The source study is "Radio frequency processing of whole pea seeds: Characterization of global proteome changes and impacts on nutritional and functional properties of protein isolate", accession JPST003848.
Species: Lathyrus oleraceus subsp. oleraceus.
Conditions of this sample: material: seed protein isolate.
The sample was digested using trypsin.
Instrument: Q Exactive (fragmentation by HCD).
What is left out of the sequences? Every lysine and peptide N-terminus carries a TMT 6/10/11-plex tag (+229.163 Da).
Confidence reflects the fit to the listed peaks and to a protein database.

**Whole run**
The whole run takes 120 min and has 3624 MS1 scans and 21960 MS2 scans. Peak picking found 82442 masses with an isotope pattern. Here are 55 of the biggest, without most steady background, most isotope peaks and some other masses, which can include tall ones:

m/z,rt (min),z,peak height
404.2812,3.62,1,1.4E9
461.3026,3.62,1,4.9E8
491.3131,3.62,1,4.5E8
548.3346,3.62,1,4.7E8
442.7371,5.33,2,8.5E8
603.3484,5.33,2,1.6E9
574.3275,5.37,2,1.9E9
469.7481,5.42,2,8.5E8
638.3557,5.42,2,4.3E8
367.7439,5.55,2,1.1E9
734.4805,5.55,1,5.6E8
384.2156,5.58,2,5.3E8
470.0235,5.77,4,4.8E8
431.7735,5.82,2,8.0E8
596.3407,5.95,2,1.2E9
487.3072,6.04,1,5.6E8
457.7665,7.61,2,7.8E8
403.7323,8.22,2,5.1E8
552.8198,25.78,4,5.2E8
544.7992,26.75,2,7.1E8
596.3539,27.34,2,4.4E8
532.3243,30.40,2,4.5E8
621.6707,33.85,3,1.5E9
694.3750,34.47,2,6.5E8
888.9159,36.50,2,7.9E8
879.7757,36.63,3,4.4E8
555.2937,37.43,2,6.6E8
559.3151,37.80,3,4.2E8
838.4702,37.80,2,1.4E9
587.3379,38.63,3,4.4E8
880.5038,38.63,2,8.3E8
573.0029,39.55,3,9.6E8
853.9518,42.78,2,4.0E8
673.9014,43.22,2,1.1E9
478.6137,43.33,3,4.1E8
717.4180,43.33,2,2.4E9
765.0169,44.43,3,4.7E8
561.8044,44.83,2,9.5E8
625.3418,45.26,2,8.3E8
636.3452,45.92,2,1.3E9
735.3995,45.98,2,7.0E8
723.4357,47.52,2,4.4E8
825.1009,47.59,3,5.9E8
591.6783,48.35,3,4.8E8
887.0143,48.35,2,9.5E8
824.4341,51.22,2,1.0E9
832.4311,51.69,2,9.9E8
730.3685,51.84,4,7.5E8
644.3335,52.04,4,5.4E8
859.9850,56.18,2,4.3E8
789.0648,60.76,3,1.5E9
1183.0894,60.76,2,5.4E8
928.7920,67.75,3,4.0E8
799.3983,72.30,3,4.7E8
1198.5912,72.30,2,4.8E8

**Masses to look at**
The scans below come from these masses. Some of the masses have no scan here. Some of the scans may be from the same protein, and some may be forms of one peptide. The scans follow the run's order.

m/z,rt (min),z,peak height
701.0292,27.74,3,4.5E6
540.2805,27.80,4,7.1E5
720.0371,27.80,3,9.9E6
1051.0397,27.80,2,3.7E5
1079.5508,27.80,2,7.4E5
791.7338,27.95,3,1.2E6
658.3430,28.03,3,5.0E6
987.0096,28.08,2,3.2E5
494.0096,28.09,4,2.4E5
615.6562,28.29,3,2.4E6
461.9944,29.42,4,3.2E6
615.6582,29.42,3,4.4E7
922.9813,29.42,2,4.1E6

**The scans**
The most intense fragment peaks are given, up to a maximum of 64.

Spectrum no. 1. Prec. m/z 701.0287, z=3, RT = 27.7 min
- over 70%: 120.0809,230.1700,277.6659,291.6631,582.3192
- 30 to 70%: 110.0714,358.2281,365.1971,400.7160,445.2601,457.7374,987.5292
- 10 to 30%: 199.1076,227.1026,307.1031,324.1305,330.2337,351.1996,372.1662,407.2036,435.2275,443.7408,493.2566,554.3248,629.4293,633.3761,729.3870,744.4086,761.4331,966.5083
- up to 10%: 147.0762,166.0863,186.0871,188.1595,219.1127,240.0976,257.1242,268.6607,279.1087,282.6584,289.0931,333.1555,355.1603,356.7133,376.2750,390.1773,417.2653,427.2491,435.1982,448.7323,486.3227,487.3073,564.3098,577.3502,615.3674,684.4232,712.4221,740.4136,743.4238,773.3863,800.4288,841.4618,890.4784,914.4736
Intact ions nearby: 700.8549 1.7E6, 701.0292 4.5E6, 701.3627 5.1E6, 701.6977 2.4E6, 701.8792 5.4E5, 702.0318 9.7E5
Leading candidate: QSHFANAEPEQKEQ (very strong, 99%)
Protein: Convicilin (cvc, Q9M3X6)
Peak identities: 147.0762: y1, 633.3761: y3, 761.4331: y4, 890.4784: y5, 987.5292: y6, 358.2281: b1, 445.2601: b2, 582.3192: b3, 291.6631: b3^2+, 729.3870: b4, 365.1971: b4^2+, 800.4288: b5, 400.7160: b5^2+, 914.4736: b6, 457.7374: b6^2+, 493.2566: b7^2+, 615.3674: y3-H2O, 743.4238: y4-H2O, 744.4086: y4-NH3, 427.2491: b2-H2O, 564.3098: b3-H2O, 282.6584: b3-H2O^2+, 448.7323: b6-H2O^2+, 330.2337: a1, 417.2653: a2, 554.3248: a3, 186.0871: int AN, 199.1076: int EP-CO, 219.1127: int FA, 227.1026: int EP, 257.1242: int ANA, 333.1555: int FAN, 355.1603: int PEQ, 372.1662: int SHF, 486.3227: int QK, 487.3073: int KE, 712.4221: int PEQK, 841.4618: int PEQKE, 110.0714: imm(H), 120.0809: imm(F), 230.1700: cleaved tag

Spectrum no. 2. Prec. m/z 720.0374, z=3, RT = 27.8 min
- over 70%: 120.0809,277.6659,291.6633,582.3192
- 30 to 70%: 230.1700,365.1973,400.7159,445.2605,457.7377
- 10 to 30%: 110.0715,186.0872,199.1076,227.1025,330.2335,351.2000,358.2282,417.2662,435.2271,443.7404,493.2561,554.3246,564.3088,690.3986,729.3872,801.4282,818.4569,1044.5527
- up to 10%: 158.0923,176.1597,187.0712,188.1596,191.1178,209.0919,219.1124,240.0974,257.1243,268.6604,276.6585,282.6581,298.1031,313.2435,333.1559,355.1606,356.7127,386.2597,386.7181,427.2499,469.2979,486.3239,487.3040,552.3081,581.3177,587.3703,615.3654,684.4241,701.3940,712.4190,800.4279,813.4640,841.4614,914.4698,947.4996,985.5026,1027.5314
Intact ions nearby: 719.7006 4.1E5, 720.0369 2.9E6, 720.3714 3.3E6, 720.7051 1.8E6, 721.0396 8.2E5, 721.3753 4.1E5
Compared with scan 1, the neutral mass is about 57.03 Da heavier. Recurring here: scan 1's b3^2+, b4, b4^2+, b5, b5^2+, b6, b6^2+ and b7^2+. Moved by the same mass: that scan's y3 to 690.3986 (y4 here), y4 to 818.4569 (y5 here), y5 to 947.4996 (y6 here), y6 to 1044.5527 (y7 here).
Leading candidate: QSHFANAEPEQKEQG (very strong, 99%)
Protein: Convicilin (cvc, Q9M3X6)
Peak identities: 690.3986: y4, 818.4569: y5, 947.4996: y6, 1044.5527: y7, 358.2282: b1, 445.2605: b2, 582.3192: b3, 291.6633: b3^2+, 729.3872: b4, 365.1973: b4^2+, 800.4279: b5, 400.7159: b5^2+, 914.4698: b6, 457.7377: b6^2+, 985.5026: b7, 493.2561: b7^2+, 186.0872: y2-H2O, 187.0712: y2-NH3, 801.4282: y5-NH3, 1027.5314: y7-NH3, 427.2499: b2-H2O, 564.3088: b3-H2O, 282.6581: b3-H2O^2+, 330.2335: a1, 417.2662: a2, 554.3246: a3, 701.3940: a4, 191.1178: int FA-CO, 199.1076: int EP-CO, 209.0919: int EP-H2O, 219.1124: int FA, 227.1025: int EP, 257.1243: int ANA, 333.1559: int FAN, 355.1606: int PEQ, 469.2979: int KE-H2O, 486.3239: int QK, 487.3040: int KE, 615.3654: int EQK, 712.4190: int PEQK, 841.4614: int PEQKE, 110.0715: imm(H), 120.0809: imm(F), 230.1700: cleaved tag

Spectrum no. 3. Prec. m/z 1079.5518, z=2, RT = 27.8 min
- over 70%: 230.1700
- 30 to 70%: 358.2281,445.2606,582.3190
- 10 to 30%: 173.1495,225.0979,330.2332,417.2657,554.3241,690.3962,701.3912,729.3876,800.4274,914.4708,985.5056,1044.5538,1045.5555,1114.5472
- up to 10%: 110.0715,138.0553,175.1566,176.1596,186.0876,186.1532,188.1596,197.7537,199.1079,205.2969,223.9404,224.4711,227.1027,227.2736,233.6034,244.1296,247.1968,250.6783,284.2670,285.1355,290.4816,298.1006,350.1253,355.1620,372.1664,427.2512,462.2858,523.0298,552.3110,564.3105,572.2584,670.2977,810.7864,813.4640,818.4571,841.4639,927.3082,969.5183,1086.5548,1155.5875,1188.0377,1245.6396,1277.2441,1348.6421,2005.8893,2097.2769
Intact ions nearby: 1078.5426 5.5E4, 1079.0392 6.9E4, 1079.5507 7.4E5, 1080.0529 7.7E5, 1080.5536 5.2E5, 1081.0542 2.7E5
The same neutral mass as scan 2, at another charge and at about the same time. Recurring here: that scan's b3, b4, b5, b6, b7, y4, y5 and y7.
Leading candidate: QSHFANAEPEQKEQG (very strong, 99%)
Protein: Convicilin (cvc, Q9M3X6)
Peak identities: 690.3962: y4, 818.4571: y5, 1044.5538: y7, 358.2281: b1, 445.2606: b2, 582.3190: b3, 729.3876: b4, 800.4274: b5, 914.4708: b6, 985.5056: b7, 1114.5472: b8, 186.0876: y2-H2O, 1155.5875: y8-H2O, 427.2512: b2-H2O, 564.3105: b3-H2O, 330.2332: a1, 417.2657: a2, 554.3241: a3, 701.3912: a4, 1086.5548: a8, 199.1079: int EP-CO, 225.0979: int SH, 227.1027: int EP, 285.1355: int HF, 355.1620: int PEQ, 372.1664: int SHF, 841.4639: int PEQKE, 969.5183: int PEQKEQ, 110.0715: imm(H), 230.1700: cleaved tag, 1045.5555: y7 13C

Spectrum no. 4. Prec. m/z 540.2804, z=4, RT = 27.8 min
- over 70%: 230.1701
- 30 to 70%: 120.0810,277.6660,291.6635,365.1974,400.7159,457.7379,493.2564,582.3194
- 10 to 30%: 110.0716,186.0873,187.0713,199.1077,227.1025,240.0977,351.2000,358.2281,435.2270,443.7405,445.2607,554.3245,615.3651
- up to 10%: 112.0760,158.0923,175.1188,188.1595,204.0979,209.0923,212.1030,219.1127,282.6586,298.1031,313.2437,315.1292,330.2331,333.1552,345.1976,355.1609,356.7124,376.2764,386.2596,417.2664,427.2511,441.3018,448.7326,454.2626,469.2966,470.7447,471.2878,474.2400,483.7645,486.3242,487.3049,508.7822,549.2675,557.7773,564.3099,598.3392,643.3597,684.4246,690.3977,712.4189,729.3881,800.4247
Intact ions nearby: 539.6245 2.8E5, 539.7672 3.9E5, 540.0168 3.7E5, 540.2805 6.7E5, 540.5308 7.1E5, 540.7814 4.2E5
Same neutral mass as scan 2, at another charge and at about the same time. Recurring here: scan 2's b3^2+, b4, b4^2+, b5, b5^2+, b6^2+, b7^2+ and y4.
Leading candidate: QSHFANAEPEQKEQG (very strong, 99%)
Protein: Convicilin (cvc, Q9M3X6)
Peak identities: 204.0979: y2, 690.3977: y4, 358.2281: b1, 445.2607: b2, 582.3194: b3, 291.6635: b3^2+, 729.3881: b4, 365.1974: b4^2+, 800.4247: b5, 400.7159: b5^2+, 457.7379: b6^2+, 493.2564: b7^2+, 557.7773: b8^2+, 186.0873: y2-H2O, 187.0713: y2-NH3, 315.1292: y3-H2O, 427.2511: b2-H2O, 564.3099: b3-H2O, 282.6586: b3-H2O^2+, 448.7326: b6-H2O^2+, 549.2675: b8-NH3^2+, 330.2331: a1, 417.2664: a2, 554.3245: a3, 199.1077: int EP-CO, 209.0923: int EP-H2O, 219.1127: int FA, 227.1025: int EP, 333.1552: int FAN, 355.1609: int PEQ, 469.2966: int KE-H2O, 486.3242: int QK, 487.3049: int KE, 615.3651: int EQK, 712.4189: int PEQK, 110.0716: imm(H), 120.0810: imm(F), 230.1701: cleaved tag

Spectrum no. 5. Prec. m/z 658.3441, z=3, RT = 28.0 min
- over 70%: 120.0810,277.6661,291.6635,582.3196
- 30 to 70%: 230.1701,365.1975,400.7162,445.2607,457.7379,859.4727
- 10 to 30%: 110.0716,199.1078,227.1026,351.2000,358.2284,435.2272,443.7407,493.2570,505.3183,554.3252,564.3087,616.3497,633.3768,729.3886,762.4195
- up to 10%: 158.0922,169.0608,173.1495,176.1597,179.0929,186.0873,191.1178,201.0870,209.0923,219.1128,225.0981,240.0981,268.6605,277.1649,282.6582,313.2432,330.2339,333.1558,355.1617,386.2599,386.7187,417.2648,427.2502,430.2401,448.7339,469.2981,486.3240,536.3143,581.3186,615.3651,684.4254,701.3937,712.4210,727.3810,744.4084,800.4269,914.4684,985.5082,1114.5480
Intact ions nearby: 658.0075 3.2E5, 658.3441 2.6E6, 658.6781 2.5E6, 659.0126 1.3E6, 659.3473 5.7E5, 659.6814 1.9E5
Relative to scan 1, the neutral mass is about 128.05 Da lighter. The peaks in common include scan 1's b3^2+, b4, b4^2+, b5, b5^2+, b6, b6^2+ and b7^2+. Moved by the same mass: scan 1's y3 to 505.3183 (y2 here), y4 to 633.3768 (y3 here), y5 to 762.4195 (y4 here), y6 to 859.4727 (y5 here).
Leading candidate: QSHFANAEPEQKE (very strong, 99%)
Protein: Convicilin (cvc, Q9M3X6)
Peak identities: 505.3183: y2, 633.3768: y3, 762.4195: y4, 859.4727: y5, 430.2401: y5^2+, 358.2284: b1, 445.2607: b2, 582.3196: b3, 291.6635: b3^2+, 729.3886: b4, 365.1975: b4^2+, 800.4269: b5, 400.7162: b5^2+, 914.4684: b6, 457.7379: b6^2+, 985.5082: b7, 493.2570: b7^2+, 1114.5480: b8, 615.3651: y3-H2O, 616.3497: y3-NH3, 744.4084: y4-H2O, 427.2502: b2-H2O, 564.3087: b3-H2O, 282.6582: b3-H2O^2+, 448.7339: b6-H2O^2+, 330.2339: a1, 417.2648: a2, 554.3252: a3, 701.3937: a4, 158.0922: int AN-CO, 186.0873: int AN, 191.1178: int FA-CO, 199.1078: int EP-CO, 201.0870: int AE, 209.0923: int EP-H2O, 219.1128: int FA, 225.0981: int SH, 227.1026: int EP, 333.1558: int FAN, 355.1617: int PEQ, 486.3240: int QK, 712.4210: int PEQK, 110.0716: imm(H), 120.0810: imm(F), 230.1701: cleaved tag

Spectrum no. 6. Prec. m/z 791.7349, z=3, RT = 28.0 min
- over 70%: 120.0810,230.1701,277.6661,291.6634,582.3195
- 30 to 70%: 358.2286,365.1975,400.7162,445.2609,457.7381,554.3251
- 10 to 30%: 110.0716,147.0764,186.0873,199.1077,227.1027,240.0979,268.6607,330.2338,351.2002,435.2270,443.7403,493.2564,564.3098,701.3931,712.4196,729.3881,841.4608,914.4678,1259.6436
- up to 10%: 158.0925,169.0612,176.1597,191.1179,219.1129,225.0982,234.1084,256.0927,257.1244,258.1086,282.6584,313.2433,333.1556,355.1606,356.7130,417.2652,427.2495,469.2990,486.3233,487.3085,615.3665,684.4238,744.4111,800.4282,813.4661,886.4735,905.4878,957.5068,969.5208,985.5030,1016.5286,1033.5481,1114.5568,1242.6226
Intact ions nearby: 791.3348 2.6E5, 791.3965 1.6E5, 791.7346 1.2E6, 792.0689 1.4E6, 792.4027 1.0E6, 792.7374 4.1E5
Relative to scan 4, this peptide measures about 215.09 Da heavier. Recurring here: that scan's b3, b3^2+, b4, b4^2+, b5, b5^2+, b6^2+ and b7^2+. Shifted by that mass: scan 4's y4 to 905.4878 (y6 here).
Leading candidate: QSHFANAEPEQKEQGSQ (very strong, 99%)
Protein: Convicilin (cvc, Q9M3X6)
Peak identities: 147.0764: y1, 234.1084: y2, 905.4878: y6, 1033.5481: y7, 1259.6436: y9, 358.2286: b1, 445.2609: b2, 582.3195: b3, 291.6634: b3^2+, 729.3881: b4, 365.1975: b4^2+, 800.4282: b5, 400.7162: b5^2+, 914.4678: b6, 457.7381: b6^2+, 985.5030: b7, 493.2564: b7^2+, 1114.5568: b8, 1016.5286: y7-NH3, 1242.6226: y9-NH3, 427.2495: b2-H2O, 564.3098: b3-H2O, 282.6584: b3-H2O^2+, 330.2338: a1, 417.2652: a2, 554.3251: a3, 701.3931: a4, 886.4735: a6, 957.5068: a7, 158.0925: int AN-CO, 186.0873: int AN, 191.1179: int FA-CO, 199.1077: int EP-CO, 219.1129: int FA, 225.0982: int SH, 227.1027: int EP, 240.0979: int EQ-H2O, 257.1244: int ANA, 258.1086: int EQ, 333.1556: int FAN, 355.1606: int PEQ, 469.2990: int KE-H2O, 486.3233: int QK, 487.3085: int KE, 615.3665: int EQK, 712.4196: int PEQK, 744.4111: int EQKE, 841.4608: int PEQKE, 969.5208: int PEQKEQ, 110.0716: imm(H), 120.0810: imm(F), 230.1701: cleaved tag

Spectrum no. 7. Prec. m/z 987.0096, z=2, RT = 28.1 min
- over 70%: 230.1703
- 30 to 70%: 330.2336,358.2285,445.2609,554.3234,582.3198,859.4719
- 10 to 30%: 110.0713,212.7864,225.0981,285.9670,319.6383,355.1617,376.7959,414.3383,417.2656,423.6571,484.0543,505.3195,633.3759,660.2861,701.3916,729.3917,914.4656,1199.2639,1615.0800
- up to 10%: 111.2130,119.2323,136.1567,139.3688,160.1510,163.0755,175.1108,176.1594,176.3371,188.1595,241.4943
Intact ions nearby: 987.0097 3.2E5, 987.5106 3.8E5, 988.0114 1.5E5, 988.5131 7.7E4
Same neutral mass as scan 5, at another charge and at about the same time. The peaks in common include scan 5's b1, b2, b3, b4, b6, y2, y3 and y5.
Leading candidate: QSHFANAEPEQKE (very strong, 99%)
Protein: Convicilin (cvc, Q9M3X6)
Peak identities: 505.3195: y2, 633.3759: y3, 859.4719: y5, 358.2285: b1, 445.2609: b2, 582.3198: b3, 729.3917: b4, 914.4656: b6, 330.2336: a1, 417.2656: a2, 554.3234: a3, 701.3916: a4, 225.0981: int SH, 355.1617: int PEQ, 110.0713: imm(H), 230.1703: cleaved tag

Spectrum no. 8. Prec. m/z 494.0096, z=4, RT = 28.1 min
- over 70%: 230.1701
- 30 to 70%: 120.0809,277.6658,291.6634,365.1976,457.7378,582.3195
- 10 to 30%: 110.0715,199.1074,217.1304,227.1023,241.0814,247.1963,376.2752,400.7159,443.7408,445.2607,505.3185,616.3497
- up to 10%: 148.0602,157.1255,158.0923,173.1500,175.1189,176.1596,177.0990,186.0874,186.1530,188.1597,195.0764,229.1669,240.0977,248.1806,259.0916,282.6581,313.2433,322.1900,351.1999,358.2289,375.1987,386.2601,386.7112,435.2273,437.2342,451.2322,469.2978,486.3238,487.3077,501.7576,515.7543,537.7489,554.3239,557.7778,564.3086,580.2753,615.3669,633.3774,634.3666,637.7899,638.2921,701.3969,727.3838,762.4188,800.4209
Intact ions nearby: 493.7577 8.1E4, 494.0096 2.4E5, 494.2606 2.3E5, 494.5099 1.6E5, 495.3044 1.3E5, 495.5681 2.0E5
The same neutral mass as scan 5, at another charge and at about the same time. Recurring here: that scan's b3^2+, b4^2+, b5, b5^2+, b6^2+, y2, y3 and y4.
Leading candidate: QSHFANAEPEQKE (very strong, 99%)
Protein: Convicilin (cvc, Q9M3X6)
Peak identities: 148.0602: y1, 505.3185: y2, 633.3774: y3, 762.4188: y4, 358.2289: b1, 445.2607: b2, 582.3195: b3, 291.6634: b3^2+, 365.1976: b4^2+, 800.4209: b5, 400.7159: b5^2+, 457.7378: b6^2+, 557.7778: b8^2+, 487.3077: y2-H2O, 615.3669: y3-H2O, 616.3497: y3-NH3, 564.3086: b3-H2O, 282.6581: b3-H2O^2+, 554.3239: a3, 158.0923: int AN-CO, 186.0874: int AN, 199.1074: int EP-CO, 227.1023: int EP, 486.3238: int QK, 110.0715: imm(H), 120.0809: imm(F), 230.1701: cleaved tag

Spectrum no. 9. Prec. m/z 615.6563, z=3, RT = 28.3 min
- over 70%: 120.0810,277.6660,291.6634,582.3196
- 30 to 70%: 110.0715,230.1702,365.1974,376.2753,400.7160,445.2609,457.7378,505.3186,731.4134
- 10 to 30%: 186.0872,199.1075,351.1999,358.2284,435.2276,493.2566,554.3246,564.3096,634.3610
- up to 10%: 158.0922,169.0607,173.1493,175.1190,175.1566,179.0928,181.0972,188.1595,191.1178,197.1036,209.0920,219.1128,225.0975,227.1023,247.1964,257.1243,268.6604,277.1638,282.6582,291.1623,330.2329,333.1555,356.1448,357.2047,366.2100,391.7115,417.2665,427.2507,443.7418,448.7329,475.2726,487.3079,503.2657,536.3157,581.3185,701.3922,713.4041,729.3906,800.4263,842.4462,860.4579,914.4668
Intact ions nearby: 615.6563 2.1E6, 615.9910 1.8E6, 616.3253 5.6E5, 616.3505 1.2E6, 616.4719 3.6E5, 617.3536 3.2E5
Compared with scan 7, this peptide measures about 128.06 Da lighter. The peaks in common include that scan's b1, b2, b3, b4 and b6. Moved by the same mass: scan 7's y3 to 505.3186 (y2 here), y5 to 731.4134 (y4 here).
Leading candidate: QSHFANAEPEQ[Deamidated]K (very strong, 99%)
Protein: Convicilin (cvc, Q9M3X6)
Peak identities: 376.2753: y1, 505.3186: y2, 634.3610: y3, 731.4134: y4, 366.2100: y4^2+, 860.4579: y5, 358.2284: b1, 445.2609: b2, 582.3196: b3, 291.6634: b3^2+, 729.3906: b4, 365.1974: b4^2+, 800.4263: b5, 400.7160: b5^2+, 914.4668: b6, 457.7378: b6^2+, 493.2566: b7^2+, 487.3079: y2-H2O, 713.4041: y4-H2O, 357.2047: y4-H2O^2+, 842.4462: y5-H2O, 427.2507: b2-H2O, 564.3096: b3-H2O, 282.6582: b3-H2O^2+, 391.7115: b5-H2O^2+, 448.7329: b6-H2O^2+, 330.2329: a1, 417.2665: a2, 554.3246: a3, 701.3922: a4, 158.0922: int AN-CO, 186.0872: int AN, 191.1178: int FA-CO, 197.1036: int SH-CO, 199.1075: int EP-CO, 209.0920: int EP-H2O, 219.1128: int FA, 225.0975: int SH, 227.1023: int EP, 257.1243: int ANA, 333.1555: int FAN, 356.1448: int EPE, 110.0715: imm(H), 120.0810: imm(F), 230.1702: cleaved tag

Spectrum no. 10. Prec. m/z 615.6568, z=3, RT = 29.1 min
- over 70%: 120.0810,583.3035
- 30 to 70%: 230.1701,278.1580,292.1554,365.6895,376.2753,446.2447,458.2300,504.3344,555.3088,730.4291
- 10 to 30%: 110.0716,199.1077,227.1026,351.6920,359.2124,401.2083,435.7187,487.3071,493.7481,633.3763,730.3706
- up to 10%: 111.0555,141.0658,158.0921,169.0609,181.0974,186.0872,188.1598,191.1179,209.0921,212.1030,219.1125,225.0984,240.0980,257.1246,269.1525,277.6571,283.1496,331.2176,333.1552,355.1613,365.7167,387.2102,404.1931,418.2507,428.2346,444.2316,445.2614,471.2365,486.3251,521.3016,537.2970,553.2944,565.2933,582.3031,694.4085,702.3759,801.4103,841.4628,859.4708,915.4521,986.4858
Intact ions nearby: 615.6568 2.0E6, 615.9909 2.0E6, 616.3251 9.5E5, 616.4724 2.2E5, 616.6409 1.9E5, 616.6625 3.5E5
Leading candidate: Q[Deamidated]SHFANAEPEQK (very strong, 99%)
Protein: Convicilin (cvc, Q9M3X6)
Peak identities: 376.2753: y1, 504.3344: y2, 633.3763: y3, 730.4291: y4, 365.7167: y4^2+, 859.4708: y5, 359.2124: b1, 446.2447: b2, 583.3035: b3, 292.1554: b3^2+, 730.3706: b4, 365.6895: b4^2+, 801.4103: b5, 401.2083: b5^2+, 915.4521: b6, 458.2300: b6^2+, 986.4858: b7, 493.7481: b7^2+, 486.3251: y2-H2O, 487.3071: y2-NH3, 841.4628: y5-H2O, 428.2346: b2-H2O, 565.2933: b3-H2O, 283.1496: b3-H2O^2+, 331.2176: a1, 418.2507: a2, 555.3088: a3, 702.3759: a4, 158.0921: int AN-CO, 186.0872: int AN, 191.1179: int FA-CO, 199.1077: int EP-CO, 209.0921: int EP-H2O, 219.1125: int FA, 225.0984: int SH, 227.1026: int EP, 257.1246: int ANA, 333.1552: int FAN, 355.1613: int PEQ, 404.1931: int FANA, 110.0716: imm(H), 120.0810: imm(F), 230.1701: cleaved tag

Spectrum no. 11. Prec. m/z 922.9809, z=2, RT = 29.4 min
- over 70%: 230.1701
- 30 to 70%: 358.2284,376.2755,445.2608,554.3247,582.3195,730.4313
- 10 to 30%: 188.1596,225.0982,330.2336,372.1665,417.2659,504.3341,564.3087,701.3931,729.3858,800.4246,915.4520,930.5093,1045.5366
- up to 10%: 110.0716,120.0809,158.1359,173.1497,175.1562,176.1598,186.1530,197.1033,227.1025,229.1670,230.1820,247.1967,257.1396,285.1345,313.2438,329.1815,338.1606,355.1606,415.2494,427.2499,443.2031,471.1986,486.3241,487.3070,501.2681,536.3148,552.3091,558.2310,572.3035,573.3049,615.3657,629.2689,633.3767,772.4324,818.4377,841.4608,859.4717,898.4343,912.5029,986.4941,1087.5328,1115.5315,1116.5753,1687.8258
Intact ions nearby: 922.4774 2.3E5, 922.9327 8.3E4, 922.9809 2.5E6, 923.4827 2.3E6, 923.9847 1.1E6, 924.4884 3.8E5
Same neutral mass as scan 9, in a different charge state. A modification may sit on another residue here, which would move the fragments between the two sites. Shared peaks include that scan's b1, b2, b3, b4, b5 and y1.
Leading candidate: QSHFAN[Deamidated]AEPEQK (very strong, 99%)
Protein: Convicilin (cvc, Q9M3X6)
Peak identities: 376.2755: y1, 504.3341: y2, 633.3767: y3, 730.4313: y4, 859.4717: y5, 930.5093: y6, 1045.5366: y7, 1116.5753: y8, 358.2284: b1, 445.2608: b2, 582.3195: b3, 729.3858: b4, 800.4246: b5, 915.4520: b6, 986.4941: b7, 1115.5315: b8, 486.3241: y2-H2O, 487.3070: y2-NH3, 615.3657: y3-H2O, 841.4608: y5-H2O, 912.5029: y6-H2O, 427.2499: b2-H2O, 564.3087: b3-H2O, 330.2336: a1, 417.2659: a2, 554.3247: a3, 701.3931: a4, 772.4324: a5, 1087.5328: a8, 197.1033: int SH-CO, 225.0982: int SH, 227.1025: int EP, 257.1396: int HF-CO, 285.1345: int HF, 355.1606: int PEQ, 372.1665: int SHF, 443.2031: int SHFA, 471.1986: int HFAN[Deamidated], 110.0716: imm(H), 120.0809: imm(F), 230.1701: cleaved tag

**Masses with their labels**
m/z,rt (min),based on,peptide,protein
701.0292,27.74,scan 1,QSHFANAEPEQKEQ,cvc
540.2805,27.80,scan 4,QSHFANAEPEQKEQG,cvc
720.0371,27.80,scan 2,QSHFANAEPEQKEQG,cvc
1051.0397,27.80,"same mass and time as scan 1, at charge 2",QSHFANAEPEQKEQ,cvc
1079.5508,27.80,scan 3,QSHFANAEPEQKEQG,cvc
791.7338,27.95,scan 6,QSHFANAEPEQKEQGSQ,cvc
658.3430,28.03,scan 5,QSHFANAEPEQKE,cvc
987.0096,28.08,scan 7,QSHFANAEPEQKE,cvc
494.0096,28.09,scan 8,QSHFANAEPEQKE,cvc
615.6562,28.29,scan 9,QSHFANAEPEQ[Deamidated]K,cvc
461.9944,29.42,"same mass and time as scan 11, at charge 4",QSHFAN[Deamidated]AEPEQK,cvc
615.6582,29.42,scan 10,Q[Deamidated]SHFANAEPEQK,cvc
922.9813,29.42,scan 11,QSHFAN[Deamidated]AEPEQK,cvc

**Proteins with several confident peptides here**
- Scans 1, 2, 3, 4, 5, 6, 7, 8, 9, 10 and 11: 5 peptides of Convicilin (cvc, Q9M3X6). These scans cover residues 583-599 of its 613 residues.